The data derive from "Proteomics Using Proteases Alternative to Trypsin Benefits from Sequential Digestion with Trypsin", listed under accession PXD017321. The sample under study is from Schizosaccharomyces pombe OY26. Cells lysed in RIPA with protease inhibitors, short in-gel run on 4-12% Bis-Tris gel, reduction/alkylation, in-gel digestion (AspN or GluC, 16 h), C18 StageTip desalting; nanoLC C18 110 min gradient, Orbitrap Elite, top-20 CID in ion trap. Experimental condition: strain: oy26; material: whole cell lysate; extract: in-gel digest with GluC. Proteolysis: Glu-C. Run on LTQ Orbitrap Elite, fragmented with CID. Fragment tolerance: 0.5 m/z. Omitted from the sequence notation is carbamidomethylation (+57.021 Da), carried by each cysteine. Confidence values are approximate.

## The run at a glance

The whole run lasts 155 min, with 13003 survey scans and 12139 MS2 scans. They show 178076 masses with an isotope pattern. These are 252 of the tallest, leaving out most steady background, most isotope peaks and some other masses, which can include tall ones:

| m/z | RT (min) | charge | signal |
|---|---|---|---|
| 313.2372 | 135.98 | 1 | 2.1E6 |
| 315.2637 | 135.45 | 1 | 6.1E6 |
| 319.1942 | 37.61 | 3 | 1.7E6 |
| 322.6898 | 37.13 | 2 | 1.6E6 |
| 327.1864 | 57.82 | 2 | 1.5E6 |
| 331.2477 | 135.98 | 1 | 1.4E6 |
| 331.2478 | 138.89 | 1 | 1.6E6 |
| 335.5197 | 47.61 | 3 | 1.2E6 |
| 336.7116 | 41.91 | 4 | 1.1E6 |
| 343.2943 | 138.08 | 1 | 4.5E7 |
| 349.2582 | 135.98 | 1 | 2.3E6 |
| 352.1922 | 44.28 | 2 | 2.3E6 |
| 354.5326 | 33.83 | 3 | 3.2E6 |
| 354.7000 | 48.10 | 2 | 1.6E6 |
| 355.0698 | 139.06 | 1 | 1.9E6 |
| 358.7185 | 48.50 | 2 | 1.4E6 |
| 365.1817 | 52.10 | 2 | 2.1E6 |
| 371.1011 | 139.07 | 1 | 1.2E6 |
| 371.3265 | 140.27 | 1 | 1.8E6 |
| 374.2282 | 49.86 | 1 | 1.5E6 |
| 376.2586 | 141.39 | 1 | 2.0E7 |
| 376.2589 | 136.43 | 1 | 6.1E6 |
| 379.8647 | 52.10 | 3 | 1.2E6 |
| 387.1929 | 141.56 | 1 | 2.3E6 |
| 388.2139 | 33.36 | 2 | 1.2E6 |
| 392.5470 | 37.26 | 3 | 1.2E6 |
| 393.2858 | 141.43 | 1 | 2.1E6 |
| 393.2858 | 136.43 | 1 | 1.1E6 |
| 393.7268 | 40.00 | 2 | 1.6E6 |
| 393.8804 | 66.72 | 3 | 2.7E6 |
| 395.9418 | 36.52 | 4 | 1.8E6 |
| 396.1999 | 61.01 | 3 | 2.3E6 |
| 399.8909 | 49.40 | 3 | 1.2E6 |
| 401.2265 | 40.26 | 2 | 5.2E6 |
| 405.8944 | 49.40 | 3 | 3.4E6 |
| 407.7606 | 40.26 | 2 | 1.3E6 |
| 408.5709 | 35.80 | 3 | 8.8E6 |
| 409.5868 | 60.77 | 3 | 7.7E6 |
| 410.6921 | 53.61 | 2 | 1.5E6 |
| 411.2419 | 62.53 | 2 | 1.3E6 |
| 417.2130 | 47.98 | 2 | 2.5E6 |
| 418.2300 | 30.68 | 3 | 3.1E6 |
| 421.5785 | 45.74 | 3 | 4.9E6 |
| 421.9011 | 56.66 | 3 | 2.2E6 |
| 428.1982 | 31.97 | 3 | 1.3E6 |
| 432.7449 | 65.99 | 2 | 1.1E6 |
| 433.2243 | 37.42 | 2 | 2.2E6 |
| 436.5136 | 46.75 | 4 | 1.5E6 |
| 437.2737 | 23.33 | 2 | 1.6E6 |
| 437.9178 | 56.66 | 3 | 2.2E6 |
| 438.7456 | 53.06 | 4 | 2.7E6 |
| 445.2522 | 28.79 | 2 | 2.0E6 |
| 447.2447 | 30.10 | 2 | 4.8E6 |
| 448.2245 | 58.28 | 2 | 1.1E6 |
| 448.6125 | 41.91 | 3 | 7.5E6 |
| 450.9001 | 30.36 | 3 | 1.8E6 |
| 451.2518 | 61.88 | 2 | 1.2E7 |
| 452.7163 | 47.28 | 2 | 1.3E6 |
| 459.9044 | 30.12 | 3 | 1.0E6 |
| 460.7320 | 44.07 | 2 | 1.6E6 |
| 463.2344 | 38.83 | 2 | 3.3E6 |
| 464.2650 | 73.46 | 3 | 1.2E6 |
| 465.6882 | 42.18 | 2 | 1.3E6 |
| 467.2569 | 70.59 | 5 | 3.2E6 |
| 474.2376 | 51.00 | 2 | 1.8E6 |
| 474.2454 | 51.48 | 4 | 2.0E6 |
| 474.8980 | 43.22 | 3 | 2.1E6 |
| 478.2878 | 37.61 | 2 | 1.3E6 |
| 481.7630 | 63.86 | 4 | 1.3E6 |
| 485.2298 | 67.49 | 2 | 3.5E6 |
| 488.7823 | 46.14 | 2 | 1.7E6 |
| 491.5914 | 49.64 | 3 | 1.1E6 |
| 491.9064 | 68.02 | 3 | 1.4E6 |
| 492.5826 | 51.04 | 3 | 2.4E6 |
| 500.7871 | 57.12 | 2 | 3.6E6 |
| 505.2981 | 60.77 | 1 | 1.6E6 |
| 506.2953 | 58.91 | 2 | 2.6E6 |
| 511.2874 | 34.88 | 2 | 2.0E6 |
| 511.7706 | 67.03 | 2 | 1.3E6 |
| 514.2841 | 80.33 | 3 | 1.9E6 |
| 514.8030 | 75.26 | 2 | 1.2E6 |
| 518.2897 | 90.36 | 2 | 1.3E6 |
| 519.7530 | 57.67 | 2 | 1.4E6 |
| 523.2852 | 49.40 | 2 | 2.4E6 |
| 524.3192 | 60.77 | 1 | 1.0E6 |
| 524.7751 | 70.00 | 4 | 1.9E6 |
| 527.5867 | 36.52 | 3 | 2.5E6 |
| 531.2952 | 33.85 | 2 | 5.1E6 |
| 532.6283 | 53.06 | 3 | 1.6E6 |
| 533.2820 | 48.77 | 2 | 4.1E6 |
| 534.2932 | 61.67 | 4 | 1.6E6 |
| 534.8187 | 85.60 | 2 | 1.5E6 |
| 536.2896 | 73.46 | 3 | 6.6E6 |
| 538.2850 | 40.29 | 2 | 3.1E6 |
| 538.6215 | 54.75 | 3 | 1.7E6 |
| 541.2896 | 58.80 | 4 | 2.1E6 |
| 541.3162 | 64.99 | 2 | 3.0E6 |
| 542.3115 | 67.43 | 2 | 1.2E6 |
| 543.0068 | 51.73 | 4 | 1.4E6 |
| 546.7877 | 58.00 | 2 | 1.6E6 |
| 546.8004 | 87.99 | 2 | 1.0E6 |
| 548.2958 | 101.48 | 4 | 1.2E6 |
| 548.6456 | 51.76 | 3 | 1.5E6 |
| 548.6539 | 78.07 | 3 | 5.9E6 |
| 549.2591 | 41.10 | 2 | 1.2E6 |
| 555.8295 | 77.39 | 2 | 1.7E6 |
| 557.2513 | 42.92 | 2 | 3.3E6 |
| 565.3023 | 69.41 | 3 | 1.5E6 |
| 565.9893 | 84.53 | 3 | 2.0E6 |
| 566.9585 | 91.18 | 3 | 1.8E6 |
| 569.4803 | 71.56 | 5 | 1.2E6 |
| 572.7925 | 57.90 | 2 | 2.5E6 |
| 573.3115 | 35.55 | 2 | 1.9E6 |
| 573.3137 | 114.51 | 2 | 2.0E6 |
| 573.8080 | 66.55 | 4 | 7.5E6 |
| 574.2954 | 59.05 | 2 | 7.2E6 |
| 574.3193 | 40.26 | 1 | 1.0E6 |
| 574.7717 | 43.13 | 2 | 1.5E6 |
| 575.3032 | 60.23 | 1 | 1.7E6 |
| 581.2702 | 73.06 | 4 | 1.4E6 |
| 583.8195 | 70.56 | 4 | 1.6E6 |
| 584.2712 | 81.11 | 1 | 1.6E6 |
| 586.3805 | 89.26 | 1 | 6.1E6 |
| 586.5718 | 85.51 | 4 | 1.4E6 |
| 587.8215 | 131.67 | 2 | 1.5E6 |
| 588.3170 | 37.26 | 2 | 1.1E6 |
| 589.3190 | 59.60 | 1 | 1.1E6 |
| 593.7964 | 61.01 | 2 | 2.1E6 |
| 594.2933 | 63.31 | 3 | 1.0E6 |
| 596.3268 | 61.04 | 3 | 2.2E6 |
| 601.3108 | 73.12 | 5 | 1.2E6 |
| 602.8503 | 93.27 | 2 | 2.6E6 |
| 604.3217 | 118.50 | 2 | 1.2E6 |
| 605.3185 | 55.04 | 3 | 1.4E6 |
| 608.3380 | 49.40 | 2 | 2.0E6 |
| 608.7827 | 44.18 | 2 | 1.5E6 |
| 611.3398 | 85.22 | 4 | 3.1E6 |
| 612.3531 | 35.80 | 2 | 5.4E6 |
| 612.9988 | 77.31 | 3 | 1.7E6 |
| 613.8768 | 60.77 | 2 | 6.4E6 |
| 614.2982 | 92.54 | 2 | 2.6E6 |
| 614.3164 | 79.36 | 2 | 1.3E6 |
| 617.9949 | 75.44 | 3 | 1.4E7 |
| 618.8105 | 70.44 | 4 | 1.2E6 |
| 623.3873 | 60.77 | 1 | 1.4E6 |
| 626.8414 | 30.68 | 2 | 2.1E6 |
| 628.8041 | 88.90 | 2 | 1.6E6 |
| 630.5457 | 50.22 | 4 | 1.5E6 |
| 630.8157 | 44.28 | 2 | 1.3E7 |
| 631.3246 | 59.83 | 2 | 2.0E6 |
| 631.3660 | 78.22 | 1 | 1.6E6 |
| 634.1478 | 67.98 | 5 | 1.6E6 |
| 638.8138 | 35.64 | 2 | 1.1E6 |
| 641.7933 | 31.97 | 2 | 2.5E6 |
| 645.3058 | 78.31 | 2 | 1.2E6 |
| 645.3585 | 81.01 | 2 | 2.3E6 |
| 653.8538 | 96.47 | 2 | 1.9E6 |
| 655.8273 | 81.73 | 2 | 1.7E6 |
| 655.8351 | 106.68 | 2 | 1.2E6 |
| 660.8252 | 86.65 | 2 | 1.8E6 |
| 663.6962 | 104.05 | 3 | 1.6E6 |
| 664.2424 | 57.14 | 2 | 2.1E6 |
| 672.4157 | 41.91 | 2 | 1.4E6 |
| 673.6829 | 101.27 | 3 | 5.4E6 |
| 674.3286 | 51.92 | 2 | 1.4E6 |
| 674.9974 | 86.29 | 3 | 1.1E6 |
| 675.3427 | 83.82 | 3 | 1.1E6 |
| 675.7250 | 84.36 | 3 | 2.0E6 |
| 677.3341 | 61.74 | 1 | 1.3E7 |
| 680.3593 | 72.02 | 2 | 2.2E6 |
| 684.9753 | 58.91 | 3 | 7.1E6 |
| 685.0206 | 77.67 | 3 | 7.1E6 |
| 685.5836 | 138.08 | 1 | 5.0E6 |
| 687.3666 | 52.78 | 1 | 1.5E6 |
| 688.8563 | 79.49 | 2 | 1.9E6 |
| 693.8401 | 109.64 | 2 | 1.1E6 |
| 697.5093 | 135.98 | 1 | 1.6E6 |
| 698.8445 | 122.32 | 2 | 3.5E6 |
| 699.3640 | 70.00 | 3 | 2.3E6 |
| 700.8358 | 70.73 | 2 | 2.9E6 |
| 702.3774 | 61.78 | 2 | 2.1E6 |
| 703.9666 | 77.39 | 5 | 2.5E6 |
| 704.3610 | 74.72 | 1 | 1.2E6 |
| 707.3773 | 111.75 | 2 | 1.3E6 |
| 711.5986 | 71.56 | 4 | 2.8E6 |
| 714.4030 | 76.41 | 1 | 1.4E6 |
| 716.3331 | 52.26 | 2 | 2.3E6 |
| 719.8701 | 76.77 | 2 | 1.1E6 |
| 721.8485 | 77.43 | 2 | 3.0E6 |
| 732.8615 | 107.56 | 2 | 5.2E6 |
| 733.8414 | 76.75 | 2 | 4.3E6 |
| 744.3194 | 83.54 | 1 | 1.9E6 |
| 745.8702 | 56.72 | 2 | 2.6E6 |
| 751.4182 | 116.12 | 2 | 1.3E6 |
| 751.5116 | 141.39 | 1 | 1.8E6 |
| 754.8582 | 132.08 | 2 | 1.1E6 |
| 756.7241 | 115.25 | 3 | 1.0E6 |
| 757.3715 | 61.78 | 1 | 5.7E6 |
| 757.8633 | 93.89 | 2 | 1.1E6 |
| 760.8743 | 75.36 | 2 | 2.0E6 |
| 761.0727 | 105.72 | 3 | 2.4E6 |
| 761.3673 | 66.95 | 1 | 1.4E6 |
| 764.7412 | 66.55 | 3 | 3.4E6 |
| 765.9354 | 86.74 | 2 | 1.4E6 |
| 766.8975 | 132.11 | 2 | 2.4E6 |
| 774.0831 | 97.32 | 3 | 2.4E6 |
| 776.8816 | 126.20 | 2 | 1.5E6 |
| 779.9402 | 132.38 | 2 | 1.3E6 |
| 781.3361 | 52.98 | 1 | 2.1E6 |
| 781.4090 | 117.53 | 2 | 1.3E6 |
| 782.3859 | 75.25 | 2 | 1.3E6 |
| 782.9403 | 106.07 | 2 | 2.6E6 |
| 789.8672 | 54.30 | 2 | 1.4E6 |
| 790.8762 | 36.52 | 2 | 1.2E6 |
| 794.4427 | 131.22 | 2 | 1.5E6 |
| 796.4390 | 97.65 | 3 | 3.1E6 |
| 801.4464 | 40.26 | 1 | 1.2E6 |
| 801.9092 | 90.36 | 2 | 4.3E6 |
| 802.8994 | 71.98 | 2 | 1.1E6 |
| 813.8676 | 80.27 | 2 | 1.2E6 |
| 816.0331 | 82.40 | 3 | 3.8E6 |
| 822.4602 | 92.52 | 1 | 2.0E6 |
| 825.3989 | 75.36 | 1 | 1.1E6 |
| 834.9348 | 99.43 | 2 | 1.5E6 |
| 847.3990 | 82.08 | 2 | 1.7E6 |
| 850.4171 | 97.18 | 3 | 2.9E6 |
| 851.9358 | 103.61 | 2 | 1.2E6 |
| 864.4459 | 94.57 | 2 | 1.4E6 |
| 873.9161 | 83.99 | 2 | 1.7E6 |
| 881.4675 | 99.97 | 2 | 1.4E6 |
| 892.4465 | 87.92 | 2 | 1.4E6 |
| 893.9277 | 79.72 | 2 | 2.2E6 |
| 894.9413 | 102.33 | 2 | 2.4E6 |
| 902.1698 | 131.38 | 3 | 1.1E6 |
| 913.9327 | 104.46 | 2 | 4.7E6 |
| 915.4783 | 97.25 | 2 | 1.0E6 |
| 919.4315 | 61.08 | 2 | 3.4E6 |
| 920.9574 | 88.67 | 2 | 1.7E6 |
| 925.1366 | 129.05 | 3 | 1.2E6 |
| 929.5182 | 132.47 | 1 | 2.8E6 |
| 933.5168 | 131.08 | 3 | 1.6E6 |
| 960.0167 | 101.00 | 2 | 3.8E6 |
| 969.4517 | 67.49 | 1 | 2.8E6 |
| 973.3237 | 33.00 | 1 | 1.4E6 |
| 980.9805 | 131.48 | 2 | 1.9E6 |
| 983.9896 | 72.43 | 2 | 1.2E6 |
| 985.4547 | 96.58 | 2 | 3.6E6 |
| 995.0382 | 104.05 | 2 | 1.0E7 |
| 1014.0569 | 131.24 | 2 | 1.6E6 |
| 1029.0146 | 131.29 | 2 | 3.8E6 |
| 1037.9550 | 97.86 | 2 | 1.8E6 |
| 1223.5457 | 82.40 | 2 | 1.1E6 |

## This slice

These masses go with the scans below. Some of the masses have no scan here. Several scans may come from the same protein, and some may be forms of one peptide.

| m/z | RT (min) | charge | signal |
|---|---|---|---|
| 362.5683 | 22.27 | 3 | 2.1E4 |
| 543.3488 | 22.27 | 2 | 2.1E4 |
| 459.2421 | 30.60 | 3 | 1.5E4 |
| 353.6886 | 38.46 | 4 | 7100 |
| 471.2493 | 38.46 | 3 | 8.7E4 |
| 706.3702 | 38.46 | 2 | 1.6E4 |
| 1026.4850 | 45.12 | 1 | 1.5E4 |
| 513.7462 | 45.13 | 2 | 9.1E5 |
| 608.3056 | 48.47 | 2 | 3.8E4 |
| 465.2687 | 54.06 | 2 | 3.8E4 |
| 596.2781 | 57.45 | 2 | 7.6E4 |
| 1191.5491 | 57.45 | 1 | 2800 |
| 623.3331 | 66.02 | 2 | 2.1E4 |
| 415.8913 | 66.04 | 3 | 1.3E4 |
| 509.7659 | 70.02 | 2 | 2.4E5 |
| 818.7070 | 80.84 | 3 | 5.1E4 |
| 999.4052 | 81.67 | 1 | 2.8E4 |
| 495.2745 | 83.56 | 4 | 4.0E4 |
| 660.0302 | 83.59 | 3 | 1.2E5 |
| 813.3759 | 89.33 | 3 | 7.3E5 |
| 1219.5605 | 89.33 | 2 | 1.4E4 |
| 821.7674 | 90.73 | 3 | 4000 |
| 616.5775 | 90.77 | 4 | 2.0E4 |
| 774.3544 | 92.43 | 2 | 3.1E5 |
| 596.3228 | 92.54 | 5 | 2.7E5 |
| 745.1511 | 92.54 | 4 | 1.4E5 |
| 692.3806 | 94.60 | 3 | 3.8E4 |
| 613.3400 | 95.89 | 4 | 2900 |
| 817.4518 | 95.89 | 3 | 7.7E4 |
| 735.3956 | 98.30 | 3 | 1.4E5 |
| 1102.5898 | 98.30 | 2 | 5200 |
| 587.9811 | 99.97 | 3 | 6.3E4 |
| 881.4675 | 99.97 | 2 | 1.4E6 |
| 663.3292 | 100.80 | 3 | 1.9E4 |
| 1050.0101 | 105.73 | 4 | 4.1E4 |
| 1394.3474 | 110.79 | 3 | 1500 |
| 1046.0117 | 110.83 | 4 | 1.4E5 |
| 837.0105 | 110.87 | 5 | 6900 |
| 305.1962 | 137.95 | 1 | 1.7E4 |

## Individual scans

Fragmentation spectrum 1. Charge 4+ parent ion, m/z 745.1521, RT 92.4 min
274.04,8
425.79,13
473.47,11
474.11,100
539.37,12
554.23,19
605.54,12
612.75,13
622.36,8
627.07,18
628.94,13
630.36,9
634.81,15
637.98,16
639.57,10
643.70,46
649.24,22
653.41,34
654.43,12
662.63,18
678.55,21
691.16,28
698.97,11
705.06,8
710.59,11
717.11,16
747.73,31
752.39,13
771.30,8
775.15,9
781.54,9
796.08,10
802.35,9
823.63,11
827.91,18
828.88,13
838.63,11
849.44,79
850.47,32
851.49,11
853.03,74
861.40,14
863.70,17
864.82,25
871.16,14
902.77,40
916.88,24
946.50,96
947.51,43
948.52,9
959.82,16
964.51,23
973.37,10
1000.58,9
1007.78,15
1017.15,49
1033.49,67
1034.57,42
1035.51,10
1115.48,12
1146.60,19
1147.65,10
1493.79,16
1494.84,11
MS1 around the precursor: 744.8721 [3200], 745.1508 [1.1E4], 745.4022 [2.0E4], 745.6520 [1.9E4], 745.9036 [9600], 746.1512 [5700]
Rank 1: ICLKDLQEDHAGIPLKISPPVVSYRE
Probability: 99%
Not ruled out: n/a
Source protein: Elongation factor 2 (eft201, O14460)
Fragment matches: 274.04 [b2]; 554.23 [y4]; 627.07 [b10²⁺]; 630.36 [b5]; 637.98 [y11²⁺]; 649.24 [b17³⁺]; 653.41 [y5]; 654.43 [y5 iso1]; 710.59 [b19³⁺]; 747.73 [b13²⁺]; 752.39 [y6]; 796.08 [b14²⁺]; 827.91 [y15²⁺]; 849.44 [y7]; 850.47 [y7 iso1]; 863.70 [y16²⁺]; 916.88 [b16²⁺]; 946.50 [y8]; 947.51 [y8 iso1]; 964.51 [b17-NH3²⁺ or b17-H2O²⁺]; 973.37 [b17²⁺]; 1000.58 [b8]; 1033.49 [y9]; 1034.57 [y9 iso1]; 1115.48 [b9]; 1146.60 [y10]; 1147.65 [y10 iso1]; 1493.79 [b13]; 1494.84 [b13 iso1]

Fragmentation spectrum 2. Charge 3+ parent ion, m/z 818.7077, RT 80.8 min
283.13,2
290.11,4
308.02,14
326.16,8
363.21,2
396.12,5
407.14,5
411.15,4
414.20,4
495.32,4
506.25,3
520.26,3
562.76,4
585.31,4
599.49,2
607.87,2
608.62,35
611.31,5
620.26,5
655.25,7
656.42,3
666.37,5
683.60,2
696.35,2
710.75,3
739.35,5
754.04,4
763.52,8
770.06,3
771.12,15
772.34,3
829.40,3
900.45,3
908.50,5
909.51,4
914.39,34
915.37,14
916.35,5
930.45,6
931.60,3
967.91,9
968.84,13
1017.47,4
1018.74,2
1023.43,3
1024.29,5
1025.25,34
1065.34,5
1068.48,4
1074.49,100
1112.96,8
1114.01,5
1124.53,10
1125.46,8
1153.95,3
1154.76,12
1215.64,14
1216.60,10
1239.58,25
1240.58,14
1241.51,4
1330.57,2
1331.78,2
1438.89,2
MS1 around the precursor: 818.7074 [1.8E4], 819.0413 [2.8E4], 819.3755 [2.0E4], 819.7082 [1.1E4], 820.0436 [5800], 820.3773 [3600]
Rank 1: HWSPM[+15.9949]SGDPLDPTSKPGQIVCE
Probability: 95%
Not ruled out: n/a
Source protein: Elongation factor 2 (eft201, O14460)
Fragment matches: 290.11 [y2-H2O]; 308.02 [y2]; 407.14 [y3]; 411.15 [b3]; 506.25 [b9²⁺]; 520.26 [y4]; 562.76 [b10²⁺]; 608.62 [y11²⁺]; 611.31 [b11-H2O²⁺]; 620.26 [b11²⁺]; 655.25 [b5]; 656.42 [b5 iso1]; 771.12 [y14²⁺]; 900.45 [y17²⁺]; 914.39 [b8]; 915.37 [b8 iso1]; 930.45 [y8]; 931.60 [y8 iso1]; 967.91 [b18²⁺]; 1017.47 [y9]; 1074.49 [b20²⁺]; 1124.53 [b10]; 1125.46 [b10 iso1]; 1215.64 [y11]; 1216.60 [y11 iso1]; 1239.58 [b11]; 1240.58 [b11 iso1]; 1330.57 [y12]

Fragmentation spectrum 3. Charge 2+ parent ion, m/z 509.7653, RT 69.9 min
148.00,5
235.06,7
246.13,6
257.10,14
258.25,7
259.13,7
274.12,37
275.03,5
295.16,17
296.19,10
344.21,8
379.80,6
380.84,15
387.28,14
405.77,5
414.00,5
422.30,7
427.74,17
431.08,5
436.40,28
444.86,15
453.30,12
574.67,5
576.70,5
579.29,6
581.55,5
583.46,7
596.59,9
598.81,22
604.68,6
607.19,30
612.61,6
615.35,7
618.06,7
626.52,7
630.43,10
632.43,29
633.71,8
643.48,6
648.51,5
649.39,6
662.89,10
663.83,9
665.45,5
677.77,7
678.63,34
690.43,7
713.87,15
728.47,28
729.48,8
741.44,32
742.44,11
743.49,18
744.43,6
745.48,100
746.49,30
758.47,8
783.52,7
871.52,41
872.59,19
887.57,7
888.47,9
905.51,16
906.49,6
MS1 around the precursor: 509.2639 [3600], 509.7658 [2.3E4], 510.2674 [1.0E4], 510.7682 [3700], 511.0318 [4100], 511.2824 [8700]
Rank 1: ICLKDLQE
Probability: 99%
Not ruled out: n/a
Source protein: Elongation factor 2 (eft201, O14460)
Fragment matches: 148.00 [y1]; 246.13 [a2]; 274.12 [b2]; 387.28 [b3]; 436.40 [b7²⁺]; 453.30 [y7²⁺]; 615.35 [y5-NH3]; 630.43 [b5]; 632.43 [y5]; 728.47 [y6-NH3]; 729.48 [y6-NH3 iso1]; 743.49 [b6]; 744.43 [b6 iso1]; 745.48 [y6]; 746.49 [y6 iso1]; 871.52 [b7]; 872.59 [b7 iso1]; 887.57 [y7-H2O]; 888.47 [y7-NH3]; 905.51 [y7]; 906.49 [y7 iso1]

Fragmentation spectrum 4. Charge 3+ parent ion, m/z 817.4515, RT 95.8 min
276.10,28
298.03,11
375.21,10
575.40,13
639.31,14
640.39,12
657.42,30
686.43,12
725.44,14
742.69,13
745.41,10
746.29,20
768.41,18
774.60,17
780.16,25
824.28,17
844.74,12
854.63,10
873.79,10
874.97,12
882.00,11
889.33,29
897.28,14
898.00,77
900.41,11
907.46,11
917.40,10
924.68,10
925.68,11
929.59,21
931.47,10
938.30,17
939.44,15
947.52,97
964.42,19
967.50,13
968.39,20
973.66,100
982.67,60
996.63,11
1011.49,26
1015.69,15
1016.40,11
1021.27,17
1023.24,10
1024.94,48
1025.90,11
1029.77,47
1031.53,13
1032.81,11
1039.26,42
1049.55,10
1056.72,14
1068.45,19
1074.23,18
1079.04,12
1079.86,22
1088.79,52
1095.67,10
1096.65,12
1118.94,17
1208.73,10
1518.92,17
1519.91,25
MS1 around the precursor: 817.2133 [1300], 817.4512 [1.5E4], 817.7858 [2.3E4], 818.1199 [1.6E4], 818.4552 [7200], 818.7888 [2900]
Rank 1: [+42.0106]-ATTNKVYFIAGGNRGIGLSLVKE
Probability: 99%
Not ruled out: n/a
Source protein: Uncharacterized oxidoreductase C663.09c (SPCC663.09c, Q7Z9I2)
Fragment matches: 276.10 [y2]; 375.21 [y3]; 575.40 [y5]; 639.31 [b6-H2O]; 657.42 [b6]; 742.69 [y15²⁺]; 745.41 [y7]; 746.29 [y21³⁺]; 768.41 [b14²⁺]; 882.00 [b17²⁺]; 898.00 [y17²⁺]; 929.59 [b18-H2O²⁺]; 947.52 [y18²⁺]; 967.50 [b8]; 1011.49 [y19²⁺]; 1029.77 [b20-H2O²⁺]; 1068.45 [y20²⁺]; 1118.94 [y21²⁺]; 1208.73 [b11]

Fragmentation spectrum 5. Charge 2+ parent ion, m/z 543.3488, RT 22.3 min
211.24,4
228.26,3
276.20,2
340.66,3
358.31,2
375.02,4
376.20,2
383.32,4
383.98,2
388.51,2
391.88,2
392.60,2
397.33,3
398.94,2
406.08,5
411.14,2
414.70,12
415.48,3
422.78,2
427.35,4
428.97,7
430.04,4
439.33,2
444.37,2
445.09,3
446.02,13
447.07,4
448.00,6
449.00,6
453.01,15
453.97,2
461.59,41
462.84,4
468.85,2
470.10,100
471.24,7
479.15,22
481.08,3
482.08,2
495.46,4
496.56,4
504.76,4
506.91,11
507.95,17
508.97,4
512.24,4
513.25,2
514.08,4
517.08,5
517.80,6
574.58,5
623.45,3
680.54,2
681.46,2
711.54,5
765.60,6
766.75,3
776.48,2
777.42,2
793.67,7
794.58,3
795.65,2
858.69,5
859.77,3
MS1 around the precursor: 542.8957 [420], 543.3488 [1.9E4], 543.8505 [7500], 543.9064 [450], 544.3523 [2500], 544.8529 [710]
Rank 1: ARKRKGLKE
Probability: 99%
Not ruled out: n/a
Source protein: Elongation factor 2 (eft201, O14460)
Fragment matches: 211.24 [b2-NH3]; 228.26 [b2]; 276.20 [y2]; 446.02 [y4]; 447.07 [y4 iso1]; 470.10 [b8²⁺]; 507.95 [y8²⁺]; 512.24 [b4]; 623.45 [b5-NH3]; 680.54 [b6-NH3]; 858.69 [y7]; 859.77 [y7 iso1]

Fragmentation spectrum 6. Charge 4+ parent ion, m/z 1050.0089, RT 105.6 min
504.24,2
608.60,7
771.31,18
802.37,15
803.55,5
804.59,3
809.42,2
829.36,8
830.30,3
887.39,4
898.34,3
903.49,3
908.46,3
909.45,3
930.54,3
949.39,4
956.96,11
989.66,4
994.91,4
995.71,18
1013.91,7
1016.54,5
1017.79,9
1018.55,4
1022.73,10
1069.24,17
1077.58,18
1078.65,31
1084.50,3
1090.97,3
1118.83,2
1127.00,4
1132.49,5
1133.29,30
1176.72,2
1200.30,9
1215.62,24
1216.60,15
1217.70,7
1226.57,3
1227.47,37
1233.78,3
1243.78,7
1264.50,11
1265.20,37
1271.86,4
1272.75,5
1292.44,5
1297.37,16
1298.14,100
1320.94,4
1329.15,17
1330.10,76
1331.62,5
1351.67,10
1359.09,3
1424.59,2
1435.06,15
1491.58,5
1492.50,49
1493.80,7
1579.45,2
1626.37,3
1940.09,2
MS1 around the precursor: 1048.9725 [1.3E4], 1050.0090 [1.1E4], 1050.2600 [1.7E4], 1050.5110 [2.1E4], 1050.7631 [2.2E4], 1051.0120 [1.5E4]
Compared with scan 2, this peptide measures about 1742.91 Da heavier. Shared peaks include that scan's y8, y9, y11, y11²⁺ and y14²⁺. Moved by the same mass, divided by the ion's charge: scan 2's b11²⁺ to 1491.58 (b27²⁺ here).
Rank 1: LRQATAGQAFPQLVFDHWSPM[+15.9949]SGDPLDPTSKPGQIVCE
Probability: 90%
Not ruled out: n/a
Source protein: Elongation factor 2 (eft201, O14460)
Fragment matches: 608.60 [y11²⁺]; 771.31 [y14²⁺]; 802.37 [y7]; 803.55 [y7 iso1]; 809.42 [b8-NH3]; 829.36 [b22³⁺]; 930.54 [y8]; 956.96 [b26³⁺]; 1016.54 [a10]; 1017.79 [y9]; 1022.73 [y19²⁺]; 1077.58 [b19²⁺]; 1215.62 [y11]; 1216.60 [y11 iso1]; 1227.47 [y22²⁺]; 1264.50 [b35³⁺]; 1271.86 [b23²⁺]; 1297.37 [b36³⁺]; 1329.15 [b24²⁺]; 1491.58 [b27²⁺]

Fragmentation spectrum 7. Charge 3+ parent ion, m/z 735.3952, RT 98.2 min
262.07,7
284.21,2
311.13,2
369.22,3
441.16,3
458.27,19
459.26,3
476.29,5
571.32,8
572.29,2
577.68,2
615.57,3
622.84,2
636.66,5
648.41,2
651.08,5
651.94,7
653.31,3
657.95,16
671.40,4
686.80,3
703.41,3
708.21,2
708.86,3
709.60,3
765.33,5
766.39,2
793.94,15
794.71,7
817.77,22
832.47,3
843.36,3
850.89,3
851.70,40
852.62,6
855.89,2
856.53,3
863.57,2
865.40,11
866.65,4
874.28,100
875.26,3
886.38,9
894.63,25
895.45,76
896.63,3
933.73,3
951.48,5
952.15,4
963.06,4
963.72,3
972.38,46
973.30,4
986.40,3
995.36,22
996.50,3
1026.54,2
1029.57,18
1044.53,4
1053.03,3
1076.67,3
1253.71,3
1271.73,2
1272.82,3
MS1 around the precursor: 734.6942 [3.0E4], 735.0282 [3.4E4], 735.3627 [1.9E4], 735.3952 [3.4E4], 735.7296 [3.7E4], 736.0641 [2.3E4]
Rank 1: EQRVGTPLYNIKAYLPVNE
Probability: 90%
Not ruled out: n/a
Source protein: Elongation factor 2 (eft201, O14460)
Fragment matches: 262.07 [y2]; 458.27 [y4]; 459.26 [y4 iso1]; 571.32 [y5]; 572.29 [y5 iso1]; 671.40 [b6]; 817.77 [b14²⁺ or y14²⁺]; 863.57 [b8-H2O]; 865.40 [b15-H2O²⁺ or b15-NH3²⁺]; 874.28 [b15²⁺]; 933.73 [y8]; 972.38 [b17²⁺]; 1026.54 [b9-H2O]; 1044.53 [b9]; 1253.71 [b11-H2O]; 1271.73 [b11]

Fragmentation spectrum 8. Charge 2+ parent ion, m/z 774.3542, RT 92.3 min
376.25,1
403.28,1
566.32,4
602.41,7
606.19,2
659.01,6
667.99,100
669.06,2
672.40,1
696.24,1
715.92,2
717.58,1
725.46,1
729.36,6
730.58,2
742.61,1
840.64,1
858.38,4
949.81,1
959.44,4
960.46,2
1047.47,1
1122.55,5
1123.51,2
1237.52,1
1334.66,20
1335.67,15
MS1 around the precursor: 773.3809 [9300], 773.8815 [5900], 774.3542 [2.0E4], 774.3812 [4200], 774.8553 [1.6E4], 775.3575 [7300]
Rank 1: NVPDYTEYYDRL
Probability: 99%
Not ruled out: n/a
Source protein: Elongation factor 2 (eft201, O14460)
Fragment matches: 403.28 [y3]; 566.32 [y4]; 659.01 [y10-H2O²⁺]; 667.99 [y10²⁺]; 729.36 [y5]; 858.38 [y6]; 959.44 [y7]; 960.46 [y7 iso1]; 1122.55 [y8]; 1123.51 [y8 iso1]; 1334.66 [y10]; 1335.67 [y10 iso1]

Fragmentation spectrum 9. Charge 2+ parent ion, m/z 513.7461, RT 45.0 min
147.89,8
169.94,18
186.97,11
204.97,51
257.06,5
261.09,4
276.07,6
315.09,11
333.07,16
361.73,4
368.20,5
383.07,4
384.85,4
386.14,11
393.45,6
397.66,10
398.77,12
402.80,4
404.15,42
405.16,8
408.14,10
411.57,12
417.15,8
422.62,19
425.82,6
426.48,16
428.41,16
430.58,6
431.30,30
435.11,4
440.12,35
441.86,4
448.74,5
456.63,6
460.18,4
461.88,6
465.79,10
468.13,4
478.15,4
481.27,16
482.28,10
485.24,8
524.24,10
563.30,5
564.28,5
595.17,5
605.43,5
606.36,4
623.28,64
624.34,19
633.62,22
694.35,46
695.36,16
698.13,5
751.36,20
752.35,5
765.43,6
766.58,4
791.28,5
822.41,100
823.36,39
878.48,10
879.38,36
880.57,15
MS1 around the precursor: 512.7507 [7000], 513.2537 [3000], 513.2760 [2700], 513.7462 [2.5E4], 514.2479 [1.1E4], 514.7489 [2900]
Rank 1: SGEHIVAGAGE
Probability: 99%
Not ruled out: n/a
Source protein: Elongation factor 2 (eft201, O14460)
Fragment matches: 147.89 [y1]; 186.97 [y2-H2O]; 204.97 [y2]; 276.07 [y3]; 315.09 [y4-H2O]; 333.07 [y4]; 383.07 [a4]; 386.14 [y5-H2O]; 404.15 [y5]; 405.16 [y5 iso1]; 440.12 [b10²⁺]; 441.86 [y9²⁺]; 485.24 [y6-H2O]; 524.24 [b5]; 623.28 [b6]; 624.34 [b6 iso1]; 694.35 [b7]; 695.36 [b7 iso1]; 751.36 [b8]; 752.35 [b8 iso1]; 822.41 [b9]; 823.36 [b9 iso1]; 879.38 [b10]; 880.57 [b10 iso1]

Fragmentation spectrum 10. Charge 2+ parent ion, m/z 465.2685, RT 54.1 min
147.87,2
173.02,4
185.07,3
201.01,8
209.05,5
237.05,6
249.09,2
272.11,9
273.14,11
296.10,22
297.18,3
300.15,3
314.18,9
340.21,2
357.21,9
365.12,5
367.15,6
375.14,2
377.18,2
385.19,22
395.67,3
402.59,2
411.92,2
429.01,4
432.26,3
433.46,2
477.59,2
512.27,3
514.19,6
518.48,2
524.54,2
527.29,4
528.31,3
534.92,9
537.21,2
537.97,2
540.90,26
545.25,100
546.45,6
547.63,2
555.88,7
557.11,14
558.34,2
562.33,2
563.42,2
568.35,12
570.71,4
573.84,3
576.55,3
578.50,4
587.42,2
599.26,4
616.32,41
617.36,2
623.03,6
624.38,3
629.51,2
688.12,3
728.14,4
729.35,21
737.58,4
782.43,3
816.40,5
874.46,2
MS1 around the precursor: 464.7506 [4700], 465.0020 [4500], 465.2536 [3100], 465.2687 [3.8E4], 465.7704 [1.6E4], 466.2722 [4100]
Rank 1: ISIAPAKTE
Probability: 99%
Not ruled out: n/a
Source protein: Nucleolar protein 16 (nop16, Q9Y7Z1)
Fragment matches: 147.87 [y1]; 173.02 [a2]; 201.01 [b2]; 249.09 [y2]; 273.14 [y5²⁺]; 296.10 [b3-H2O]; 314.18 [b3]; 357.21 [a4]; 365.12 [y7²⁺]; 367.15 [b4-H2O]; 377.18 [y3]; 385.19 [b4]; 527.29 [y5-H2O]; 545.25 [y5]; 546.45 [y5 iso1]; 599.26 [y6-NH3]; 616.32 [y6]; 617.36 [y6 iso1]; 729.35 [y7]; 782.43 [b8]; 816.40 [y8]

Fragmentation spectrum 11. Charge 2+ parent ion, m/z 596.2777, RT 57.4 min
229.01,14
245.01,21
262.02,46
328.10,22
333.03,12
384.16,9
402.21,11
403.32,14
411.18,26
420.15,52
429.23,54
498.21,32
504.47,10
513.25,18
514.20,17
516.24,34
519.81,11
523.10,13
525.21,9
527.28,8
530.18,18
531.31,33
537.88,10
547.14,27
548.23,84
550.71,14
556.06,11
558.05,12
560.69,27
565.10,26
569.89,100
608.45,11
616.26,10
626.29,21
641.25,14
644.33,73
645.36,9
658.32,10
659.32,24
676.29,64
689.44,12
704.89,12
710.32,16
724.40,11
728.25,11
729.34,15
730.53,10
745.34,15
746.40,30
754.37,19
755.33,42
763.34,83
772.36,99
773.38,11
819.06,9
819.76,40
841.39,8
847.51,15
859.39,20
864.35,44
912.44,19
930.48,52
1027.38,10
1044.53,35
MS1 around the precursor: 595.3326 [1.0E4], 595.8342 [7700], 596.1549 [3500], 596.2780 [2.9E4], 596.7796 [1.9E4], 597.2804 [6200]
Rank 1: LDVTSQQSANE
Probability: 99%
Not ruled out: n/a
Source protein: Uncharacterized oxidoreductase C663.09c (SPCC663.09c, Q7Z9I2)
Fragment matches: 229.01 [b2]; 262.02 [y2]; 328.10 [b3]; 333.03 [y3]; 402.21 [y4-H2O]; 411.18 [b4-H2O]; 420.15 [y4]; 429.23 [b4]; 498.21 [b5-H2O]; 516.24 [b5]; 530.18 [y5-H2O]; 548.23 [y5]; 626.29 [b6-H2O]; 644.33 [b6]; 645.36 [b6 iso1]; 658.32 [y6-H2O]; 676.29 [y6]; 745.34 [y7-H2O]; 754.37 [b7-H2O]; 755.33 [b7-NH3]; 763.34 [y7]; 772.36 [b7]; 773.38 [b7 iso1]; 841.39 [b8-H2O]; 859.39 [b8]; 864.35 [y8]; 912.44 [b9-H2O]; 930.48 [b9]; 1027.38 [b10-NH3]; 1044.53 [b10]

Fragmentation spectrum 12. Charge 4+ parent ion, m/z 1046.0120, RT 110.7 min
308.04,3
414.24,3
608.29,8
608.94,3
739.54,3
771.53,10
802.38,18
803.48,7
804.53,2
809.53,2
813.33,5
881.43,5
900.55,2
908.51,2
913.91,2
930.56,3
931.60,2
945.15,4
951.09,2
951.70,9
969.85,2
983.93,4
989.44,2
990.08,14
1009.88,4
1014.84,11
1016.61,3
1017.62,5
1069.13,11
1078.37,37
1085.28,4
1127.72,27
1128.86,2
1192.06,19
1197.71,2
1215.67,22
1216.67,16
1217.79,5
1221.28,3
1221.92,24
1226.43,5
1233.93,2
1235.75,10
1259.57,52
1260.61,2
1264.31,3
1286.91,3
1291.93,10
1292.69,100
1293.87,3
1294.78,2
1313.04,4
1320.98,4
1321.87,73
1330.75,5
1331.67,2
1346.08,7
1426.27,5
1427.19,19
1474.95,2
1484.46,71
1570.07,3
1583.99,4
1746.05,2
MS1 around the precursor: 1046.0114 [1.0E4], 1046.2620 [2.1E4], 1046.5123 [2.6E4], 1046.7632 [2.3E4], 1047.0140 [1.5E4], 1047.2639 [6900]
Against scan 6, the neutral mass is about 15.99 Da lighter. Recurring here: scan 6's y7, y8, y9, y11 and y11²⁺. Shifted by that mass, divided by the ion's charge: scan 6's y19²⁺ to 1014.84.
Rank 1: LRQATAGQAFPQLVFDHWSPMSGDPLDPTSKPGQIVCE
Probability: 90%
Not ruled out: n/a
Source protein: Elongation factor 2 (eft201, O14460)
Fragment matches: 308.04 [y2]; 608.29 [y11²⁺]; 802.38 [y7]; 803.48 [y7 iso1]; 930.56 [y8]; 931.60 [y8 iso1]; 1014.84 [y19²⁺]; 1016.61 [a10]; 1017.62 [y9]; 1192.06 [b21²⁺]; 1215.67 [y11]; 1216.67 [y11 iso1]; 1330.75 [y12]; 1331.67 [y12 iso1]; 1426.27 [b26²⁺]

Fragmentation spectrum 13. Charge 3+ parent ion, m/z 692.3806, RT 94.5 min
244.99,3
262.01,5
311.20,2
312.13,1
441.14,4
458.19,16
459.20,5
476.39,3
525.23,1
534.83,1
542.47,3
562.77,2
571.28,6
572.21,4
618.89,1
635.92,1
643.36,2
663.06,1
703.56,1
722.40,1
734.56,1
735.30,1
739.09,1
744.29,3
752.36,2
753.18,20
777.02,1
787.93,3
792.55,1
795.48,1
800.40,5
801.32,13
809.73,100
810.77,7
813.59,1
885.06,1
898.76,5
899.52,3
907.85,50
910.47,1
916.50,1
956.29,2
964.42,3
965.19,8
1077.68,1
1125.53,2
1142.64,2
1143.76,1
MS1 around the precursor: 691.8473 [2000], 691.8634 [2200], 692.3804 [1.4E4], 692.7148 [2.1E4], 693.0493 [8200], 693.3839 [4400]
Compared with scan 7, this peptide measures about 129.04 Da lighter. The peaks in common include that scan's y2, y4 and y5. Shifted by that mass, divided by the ion's charge: scan 7's b6 to 542.47 (b5 here), b11 to 1142.64 (b10 here), b15²⁺ to 809.73 (b14²⁺ here), b17²⁺ to 907.85 (b16²⁺ here).
Rank 1: QRVGTPLYNIKAYLPVNE
Probability: 99%
Not ruled out: n/a
Source protein: Elongation factor 2 (eft201, O14460)
Fragment matches: 244.99 [y2-NH3]; 262.01 [y2]; 458.19 [y4]; 459.20 [y4 iso1]; 542.47 [b5]; 571.28 [y5]; 753.18 [b13²⁺]; 800.40 [b14-H2O²⁺]; 801.32 [b14-NH3²⁺]; 809.73 [b14²⁺]; 907.85 [b16²⁺]; 964.42 [b17²⁺]; 1142.64 [b10]; 1143.76 [b10 iso1]

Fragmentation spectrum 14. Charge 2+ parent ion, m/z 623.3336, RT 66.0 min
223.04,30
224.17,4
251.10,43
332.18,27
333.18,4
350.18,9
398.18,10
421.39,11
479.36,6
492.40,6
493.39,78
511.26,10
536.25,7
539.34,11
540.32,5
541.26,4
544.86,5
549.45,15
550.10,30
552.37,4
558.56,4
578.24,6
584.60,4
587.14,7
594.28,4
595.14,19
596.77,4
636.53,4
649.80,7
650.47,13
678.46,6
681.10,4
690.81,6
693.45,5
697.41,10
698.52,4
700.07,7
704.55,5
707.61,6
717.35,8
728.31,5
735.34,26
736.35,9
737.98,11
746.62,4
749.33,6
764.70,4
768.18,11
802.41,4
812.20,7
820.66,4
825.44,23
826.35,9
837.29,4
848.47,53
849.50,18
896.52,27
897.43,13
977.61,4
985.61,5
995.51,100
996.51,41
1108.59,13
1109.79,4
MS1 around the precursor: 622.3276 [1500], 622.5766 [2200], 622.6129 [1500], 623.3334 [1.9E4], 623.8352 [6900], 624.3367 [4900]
Rank 1: HIVAGAGELHLE
Probability: 99%
Not ruled out: n/a
Source protein: Elongation factor 2 (eft201, O14460)
Fragment matches: 223.04 [a2]; 251.10 [b2]; 332.18 [b3-H2O]; 350.18 [b3]; 398.18 [y3]; 421.39 [b4]; 493.39 [b10²⁺]; 511.26 [y4]; 549.45 [b6]; 550.10 [b11²⁺]; 697.41 [y6]; 698.52 [y6 iso1]; 717.35 [b8-H2O]; 735.34 [b8]; 736.35 [b8 iso1]; 825.44 [y8]; 826.35 [y8 iso1]; 848.47 [b9]; 849.50 [b9 iso1]; 896.52 [y9]; 897.43 [y9 iso1]; 985.61 [b10]; 995.51 [y10]; 996.51 [y10 iso1]; 1108.59 [y11]

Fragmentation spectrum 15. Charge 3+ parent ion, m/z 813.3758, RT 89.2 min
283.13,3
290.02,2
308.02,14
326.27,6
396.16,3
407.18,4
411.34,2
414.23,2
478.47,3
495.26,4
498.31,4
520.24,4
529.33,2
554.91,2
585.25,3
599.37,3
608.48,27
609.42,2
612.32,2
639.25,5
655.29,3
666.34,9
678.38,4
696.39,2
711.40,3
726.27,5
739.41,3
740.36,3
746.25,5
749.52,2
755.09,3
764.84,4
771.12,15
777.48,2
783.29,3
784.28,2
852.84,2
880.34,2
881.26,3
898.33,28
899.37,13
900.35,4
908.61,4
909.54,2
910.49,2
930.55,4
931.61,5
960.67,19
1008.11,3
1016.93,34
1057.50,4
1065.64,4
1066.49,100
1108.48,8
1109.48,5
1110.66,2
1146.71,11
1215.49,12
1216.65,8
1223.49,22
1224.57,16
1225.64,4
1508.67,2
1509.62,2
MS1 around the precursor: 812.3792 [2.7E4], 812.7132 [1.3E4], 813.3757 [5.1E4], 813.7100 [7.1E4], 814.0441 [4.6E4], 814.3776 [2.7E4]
Against scan 2, the neutral mass is about 16.00 Da lighter. Recurring here: scan 2's y2, y3, y4, y8, y11, y11²⁺ and y14²⁺. Moved by the same mass, divided by the ion's charge: scan 2's b5 to 639.25, b8 to 898.33, b9²⁺ to 498.31, b10 to 1108.48, b10²⁺ to 554.91.
Rank 1: HWSPMSGDPLDPTSKPGQIVCE
Probability: 99%
Not ruled out: n/a
Source protein: Elongation factor 2 (eft201, O14460)
Fragment matches: 290.02 [y2-H2O]; 308.02 [y2]; 407.18 [y3]; 498.31 [b9²⁺]; 520.24 [y4]; 554.91 [b10²⁺]; 599.37 [y11-H2O²⁺]; 608.48 [y11²⁺]; 612.32 [b11²⁺]; 639.25 [b5]; 711.40 [b13²⁺]; 726.27 [b6]; 771.12 [y14²⁺]; 783.29 [b7]; 880.34 [b8-H2O]; 898.33 [b8]; 899.37 [b8 iso1]; 930.55 [y8]; 1016.93 [b19²⁺]; 1066.49 [b20²⁺]; 1108.48 [b10]; 1109.48 [b10 iso1]; 1215.49 [y11]; 1216.65 [y11 iso1]; 1223.49 [b11]; 1224.57 [b11 iso1]; 1508.67 [b14]

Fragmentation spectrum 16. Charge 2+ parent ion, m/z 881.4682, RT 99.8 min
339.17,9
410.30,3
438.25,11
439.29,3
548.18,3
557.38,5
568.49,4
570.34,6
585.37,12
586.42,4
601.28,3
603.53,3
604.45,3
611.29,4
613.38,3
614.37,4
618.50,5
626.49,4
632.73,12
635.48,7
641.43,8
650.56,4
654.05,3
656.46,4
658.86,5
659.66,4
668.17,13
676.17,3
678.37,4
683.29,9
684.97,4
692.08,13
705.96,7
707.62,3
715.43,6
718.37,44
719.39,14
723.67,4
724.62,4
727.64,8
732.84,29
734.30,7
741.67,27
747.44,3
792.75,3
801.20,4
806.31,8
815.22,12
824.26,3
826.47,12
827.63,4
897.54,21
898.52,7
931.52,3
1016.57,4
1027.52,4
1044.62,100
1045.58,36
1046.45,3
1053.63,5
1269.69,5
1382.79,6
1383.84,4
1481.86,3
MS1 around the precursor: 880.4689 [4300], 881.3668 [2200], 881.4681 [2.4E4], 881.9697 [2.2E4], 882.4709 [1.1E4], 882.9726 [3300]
Rank 1: LRQATAGQAFPQLVFD
Probability: 99%
Not ruled out: n/a
Source protein: Elongation factor 2 (eft201, O14460)
Fragment matches: 570.34 [b5]; 613.38 [a6]; 641.43 [b6]; 692.08 [b13²⁺]; 718.37 [y6]; 719.39 [y6 iso1]; 741.67 [b14²⁺]; 815.22 [b15²⁺]; 826.47 [b8]; 827.63 [b8 iso1]; 897.54 [b9]; 898.52 [b9 iso1]; 1016.57 [a10]; 1027.52 [b10-NH3]; 1044.62 [b10]; 1045.58 [b10 iso1]; 1269.69 [b12]; 1382.79 [b13]; 1383.84 [b13 iso1]; 1481.86 [b14]

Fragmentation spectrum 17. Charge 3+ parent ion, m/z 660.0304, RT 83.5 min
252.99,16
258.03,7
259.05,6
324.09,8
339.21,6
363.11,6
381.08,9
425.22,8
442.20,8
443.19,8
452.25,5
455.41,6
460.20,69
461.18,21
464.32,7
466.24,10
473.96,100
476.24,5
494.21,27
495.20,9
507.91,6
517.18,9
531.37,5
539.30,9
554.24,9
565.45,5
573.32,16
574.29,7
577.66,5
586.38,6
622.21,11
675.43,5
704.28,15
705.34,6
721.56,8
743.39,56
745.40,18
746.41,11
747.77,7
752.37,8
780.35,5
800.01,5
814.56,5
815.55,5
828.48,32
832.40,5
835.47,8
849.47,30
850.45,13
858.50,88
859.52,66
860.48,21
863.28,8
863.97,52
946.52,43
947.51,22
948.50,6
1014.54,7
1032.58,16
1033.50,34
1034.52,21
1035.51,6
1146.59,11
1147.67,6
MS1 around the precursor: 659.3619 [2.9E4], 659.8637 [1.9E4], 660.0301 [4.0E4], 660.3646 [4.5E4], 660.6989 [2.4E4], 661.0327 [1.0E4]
Against scan 1, the neutral mass is about 999.51 Da lighter. The peaks in common include that scan's y4, y6, y7, y8, y9, y10 and y16²⁺. Shifted by that mass: scan 1's b13 to 494.21 (b5 here).
Rank 1: DHAGIPLKISPPVVSYRE
Probability: 99%
Not ruled out: n/a
Source protein: Elongation factor 2 (eft201, O14460)
Fragment matches: 252.99 [b2]; 324.09 [b3]; 363.11 [b4-H2O]; 381.08 [b4]; 425.22 [y7²⁺]; 464.32 [b9-H2O²⁺]; 466.24 [a5]; 476.24 [b5-H2O]; 494.21 [b5]; 495.20 [b5 iso1]; 507.91 [b10-H2O²⁺]; 517.18 [y9²⁺ or b10²⁺]; 554.24 [y4]; 704.28 [b7]; 705.34 [b7 iso1]; 743.39 [y13²⁺]; 752.37 [y6]; 828.48 [y15²⁺]; 849.47 [y7]; 850.45 [y7 iso1]; 863.97 [y16²⁺]; 946.52 [y8]; 947.51 [y8 iso1]; 1014.54 [b10-H2O]; 1032.58 [b10]; 1033.50 [y9]; 1034.52 [y9 iso1]; 1146.59 [y10]; 1147.67 [y10 iso1]

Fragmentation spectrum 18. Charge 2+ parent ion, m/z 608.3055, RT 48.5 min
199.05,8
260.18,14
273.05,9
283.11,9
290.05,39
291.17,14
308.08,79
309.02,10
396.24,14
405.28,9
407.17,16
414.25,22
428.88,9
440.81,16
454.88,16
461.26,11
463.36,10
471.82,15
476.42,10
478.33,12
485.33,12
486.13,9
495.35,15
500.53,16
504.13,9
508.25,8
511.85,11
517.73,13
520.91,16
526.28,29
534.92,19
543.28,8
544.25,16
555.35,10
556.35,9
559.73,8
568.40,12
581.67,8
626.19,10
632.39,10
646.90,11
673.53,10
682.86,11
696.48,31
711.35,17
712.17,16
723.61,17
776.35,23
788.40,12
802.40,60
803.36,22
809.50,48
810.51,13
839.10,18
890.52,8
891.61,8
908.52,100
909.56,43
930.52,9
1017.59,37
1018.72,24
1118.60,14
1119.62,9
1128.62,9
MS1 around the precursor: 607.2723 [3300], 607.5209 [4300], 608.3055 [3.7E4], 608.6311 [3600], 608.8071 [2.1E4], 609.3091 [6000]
Compared with scan 15, this peptide measures about 1222.51 Da lighter. Shared peaks include that scan's y2, y3 and y8.
Rank 1: PTSKPGQIVCE
Probability: 99%
Not ruled out: n/a
Source protein: Elongation factor 2 (eft201, O14460)
Fragment matches: 199.05 [b2]; 308.08 [y2]; 396.24 [b4-H2O]; 407.17 [y3]; 414.25 [b4]; 568.40 [b6]; 696.48 [b7]; 802.40 [y7]; 803.36 [y7 iso1]; 809.50 [b8]; 810.51 [b8 iso1]; 890.52 [b9-H2O]; 908.52 [b9]; 909.56 [b9 iso1]; 930.52 [y8]; 1017.59 [y9]; 1018.72 [y9 iso1]; 1118.60 [y10]; 1119.62 [y10 iso1]

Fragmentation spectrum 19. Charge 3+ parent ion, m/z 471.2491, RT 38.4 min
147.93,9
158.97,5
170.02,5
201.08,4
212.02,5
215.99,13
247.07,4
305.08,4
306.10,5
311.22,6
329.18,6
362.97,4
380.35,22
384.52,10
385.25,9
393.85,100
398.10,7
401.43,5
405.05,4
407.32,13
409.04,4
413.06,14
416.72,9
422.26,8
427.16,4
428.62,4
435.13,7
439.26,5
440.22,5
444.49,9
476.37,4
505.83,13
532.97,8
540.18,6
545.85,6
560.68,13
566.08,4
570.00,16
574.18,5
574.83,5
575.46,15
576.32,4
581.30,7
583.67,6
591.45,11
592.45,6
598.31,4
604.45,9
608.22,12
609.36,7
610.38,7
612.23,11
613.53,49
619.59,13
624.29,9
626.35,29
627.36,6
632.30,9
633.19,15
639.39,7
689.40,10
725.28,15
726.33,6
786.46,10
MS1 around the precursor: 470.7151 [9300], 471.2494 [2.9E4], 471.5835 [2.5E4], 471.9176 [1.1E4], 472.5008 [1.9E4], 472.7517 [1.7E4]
Rank 1: WSKSHPNVKTVE
Probability: 99%
Not ruled out: n/a
Source protein: Uncharacterized oxidoreductase C663.09c (SPCC663.09c, Q7Z9I2)
Fragment matches: 147.93 [y1]; 247.07 [y2]; 380.35 [y10³⁺]; 393.85 [y7²⁺]; 476.37 [y4]; 505.83 [y9²⁺]; 532.97 [b9²⁺]; 570.00 [y10²⁺]; 575.46 [y5]; 576.32 [y5 iso1]; 613.53 [y11²⁺]; 626.35 [b5]; 627.36 [b5 iso1]; 633.19 [b11²⁺]; 689.40 [y6]; 786.46 [y7]

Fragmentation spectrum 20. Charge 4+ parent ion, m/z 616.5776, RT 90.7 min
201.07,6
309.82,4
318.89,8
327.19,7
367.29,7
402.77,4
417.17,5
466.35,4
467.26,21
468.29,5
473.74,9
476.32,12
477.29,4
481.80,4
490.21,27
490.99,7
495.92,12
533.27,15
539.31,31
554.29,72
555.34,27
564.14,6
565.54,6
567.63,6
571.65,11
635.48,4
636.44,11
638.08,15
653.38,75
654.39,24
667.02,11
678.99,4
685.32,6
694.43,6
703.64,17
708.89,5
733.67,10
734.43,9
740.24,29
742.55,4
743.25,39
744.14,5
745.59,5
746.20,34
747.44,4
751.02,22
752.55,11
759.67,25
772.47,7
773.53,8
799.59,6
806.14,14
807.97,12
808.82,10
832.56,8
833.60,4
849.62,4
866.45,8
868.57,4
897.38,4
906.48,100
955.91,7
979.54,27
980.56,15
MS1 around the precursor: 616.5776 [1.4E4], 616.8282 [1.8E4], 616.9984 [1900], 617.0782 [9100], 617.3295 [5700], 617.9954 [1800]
Compared with scan 17, the neutral mass is about 485.21 Da heavier. Shared peaks include that scan's y4, y6, y7 and y13²⁺. Moved by the same mass: that scan's b4 to 866.45 (b8 here), b5 to 979.54 (b9 here).
Rank 1: DLQEDHAGIPLKISPPVVSYRE
Probability: 99%
Not ruled out: n/a
Source protein: Elongation factor 2 (eft201, O14460)
Fragment matches: 327.19 [y5²⁺]; 467.26 [y3]; 473.74 [y8²⁺]; 495.92 [y13³⁺]; 554.29 [y4]; 555.34 [y4 iso1]; 571.65 [b16³⁺]; 636.44 [y5-NH3]; 638.08 [y11²⁺]; 653.38 [y5]; 654.39 [y5 iso1]; 694.43 [y12²⁺]; 743.25 [y13²⁺]; 746.20 [y20³⁺]; 752.55 [y6]; 759.67 [b14²⁺]; 807.97 [b15²⁺]; 832.56 [y7-NH3]; 833.60 [y7-NH3 iso1]; 849.62 [y7]; 866.45 [b8]; 906.48 [b17²⁺]; 979.54 [b9]; 980.56 [b9 iso1]

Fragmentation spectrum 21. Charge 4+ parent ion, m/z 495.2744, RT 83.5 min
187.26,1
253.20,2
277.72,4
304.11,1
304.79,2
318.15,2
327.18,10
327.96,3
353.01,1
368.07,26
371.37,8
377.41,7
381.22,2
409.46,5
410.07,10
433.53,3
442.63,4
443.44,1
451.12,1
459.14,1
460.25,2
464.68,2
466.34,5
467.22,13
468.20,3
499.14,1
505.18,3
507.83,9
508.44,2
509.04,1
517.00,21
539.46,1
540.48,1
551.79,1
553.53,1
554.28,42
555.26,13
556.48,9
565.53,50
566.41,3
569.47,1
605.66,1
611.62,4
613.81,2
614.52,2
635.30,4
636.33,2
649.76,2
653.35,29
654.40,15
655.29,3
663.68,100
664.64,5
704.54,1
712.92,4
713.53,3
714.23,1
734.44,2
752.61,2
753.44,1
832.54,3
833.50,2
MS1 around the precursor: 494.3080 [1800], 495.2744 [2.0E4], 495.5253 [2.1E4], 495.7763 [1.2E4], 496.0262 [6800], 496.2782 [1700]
Relative to scan 20, the neutral mass is about 485.21 Da lighter. The peaks in common include scan 20's y3, y4, y5 and y5²⁺. Shifted by that mass, divided by the ion's charge: that scan's b14²⁺ to 517.00 (b10²⁺ here), b15²⁺ to 565.53 (b11²⁺ here), b17²⁺ to 663.68 (b13²⁺ here).
Rank 1: DHAGIPLKISPPVVSYRE
Probability: 99%
Not ruled out: n/a
Source protein: Elongation factor 2 (eft201, O14460)
Fragment matches: 277.72 [y4²⁺]; 327.18 [y5²⁺]; 467.22 [y3]; 468.20 [y3 iso1]; 507.83 [b10-H2O²⁺]; 517.00 [b10²⁺]; 554.28 [y4]; 555.26 [y4 iso1]; 565.53 [b11²⁺]; 613.81 [b12²⁺]; 635.30 [y5-H2O]; 653.35 [y5]; 654.40 [y5 iso1]; 663.68 [b13²⁺]; 712.92 [b14²⁺]; 832.54 [b8]; 833.50 [b8 iso1]

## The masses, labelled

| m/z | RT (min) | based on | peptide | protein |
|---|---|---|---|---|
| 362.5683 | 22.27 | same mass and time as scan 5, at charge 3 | ARKRKGLKE | eft201 |
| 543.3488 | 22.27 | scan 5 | ARKRKGLKE | eft201 |
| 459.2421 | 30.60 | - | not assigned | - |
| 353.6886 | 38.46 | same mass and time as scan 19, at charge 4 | WSKSHPNVKTVE | SPCC663.09c |
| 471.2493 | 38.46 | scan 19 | WSKSHPNVKTVE | SPCC663.09c |
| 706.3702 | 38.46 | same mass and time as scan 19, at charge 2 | WSKSHPNVKTVE | SPCC663.09c |
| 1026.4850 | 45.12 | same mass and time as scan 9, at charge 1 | SGEHIVAGAGE | eft201 |
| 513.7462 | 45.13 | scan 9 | SGEHIVAGAGE | eft201 |
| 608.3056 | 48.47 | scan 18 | PTSKPGQIVCE | eft201 |
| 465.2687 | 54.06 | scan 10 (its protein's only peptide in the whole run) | ISIAPAKTE | nop16 (rests on one peptide) |
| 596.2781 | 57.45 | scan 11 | LDVTSQQSANE | SPCC663.09c |
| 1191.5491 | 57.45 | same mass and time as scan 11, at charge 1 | LDVTSQQSANE | SPCC663.09c |
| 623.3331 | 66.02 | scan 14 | HIVAGAGELHLE | eft201 |
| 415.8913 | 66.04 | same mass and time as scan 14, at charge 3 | HIVAGAGELHLE | eft201 |
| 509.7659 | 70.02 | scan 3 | ICLKDLQE | eft201 |
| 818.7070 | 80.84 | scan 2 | HWSPM[+15.9949]SGDPLDPTSKPGQIVCE | eft201 |
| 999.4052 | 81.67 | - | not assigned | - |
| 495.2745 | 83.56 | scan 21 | DHAGIPLKISPPVVSYRE | eft201 |
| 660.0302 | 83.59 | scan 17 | DHAGIPLKISPPVVSYRE | eft201 |
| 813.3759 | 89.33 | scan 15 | HWSPMSGDPLDPTSKPGQIVCE | eft201 |
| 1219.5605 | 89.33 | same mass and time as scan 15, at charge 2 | HWSPMSGDPLDPTSKPGQIVCE | eft201 |
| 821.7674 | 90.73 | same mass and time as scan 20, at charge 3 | DLQEDHAGIPLKISPPVVSYRE | eft201 |
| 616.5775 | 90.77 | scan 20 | DLQEDHAGIPLKISPPVVSYRE | eft201 |
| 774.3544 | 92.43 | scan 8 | NVPDYTEYYDRL | eft201 |
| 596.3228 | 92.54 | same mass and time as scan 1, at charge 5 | ICLKDLQEDHAGIPLKISPPVVSYRE | eft201 |
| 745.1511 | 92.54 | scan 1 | ICLKDLQEDHAGIPLKISPPVVSYRE | eft201 |
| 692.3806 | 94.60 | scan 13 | QRVGTPLYNIKAYLPVNE | eft201 |
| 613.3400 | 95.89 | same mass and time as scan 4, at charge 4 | [+42.0106]-ATTNKVYFIAGGNRGIGLSLVKE | SPCC663.09c |
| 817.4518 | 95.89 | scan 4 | [+42.0106]-ATTNKVYFIAGGNRGIGLSLVKE | SPCC663.09c |
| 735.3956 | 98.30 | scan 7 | EQRVGTPLYNIKAYLPVNE | eft201 |
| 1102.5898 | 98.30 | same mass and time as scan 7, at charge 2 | EQRVGTPLYNIKAYLPVNE | eft201 |
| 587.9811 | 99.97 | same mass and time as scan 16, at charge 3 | LRQATAGQAFPQLVFD | eft201 |
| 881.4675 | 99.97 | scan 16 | LRQATAGQAFPQLVFD | eft201 |
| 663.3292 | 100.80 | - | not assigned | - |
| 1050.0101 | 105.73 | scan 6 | LRQATAGQAFPQLVFDHWSPM[+15.9949]SGDPLDPTSKPGQIVCE | eft201 |
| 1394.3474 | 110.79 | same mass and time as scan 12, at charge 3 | LRQATAGQAFPQLVFDHWSPMSGDPLDPTSKPGQIVCE | eft201 |
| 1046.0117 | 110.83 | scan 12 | LRQATAGQAFPQLVFDHWSPMSGDPLDPTSKPGQIVCE | eft201 |
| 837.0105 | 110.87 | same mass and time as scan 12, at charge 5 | LRQATAGQAFPQLVFDHWSPMSGDPLDPTSKPGQIVCE | eft201 |
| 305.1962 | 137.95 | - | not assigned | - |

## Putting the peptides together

- Scans 1, 2, 3, 5, 6, 7, 8, 9, 12, 13, 14, 15, 16, 17, 18, 20 and 21: 14 peptides of Elongation factor 2 (eft201, O14460). These scans cover residues 525-565, 758-776 and 784-842 of its 842 residues.
- Scans 4, 11 and 19: 3 peptides of Uncharacterized oxidoreductase C663.09c (SPCC663.09c, Q7Z9I2). These scans cover residues 2-24 and 49-71 of its 253 residues.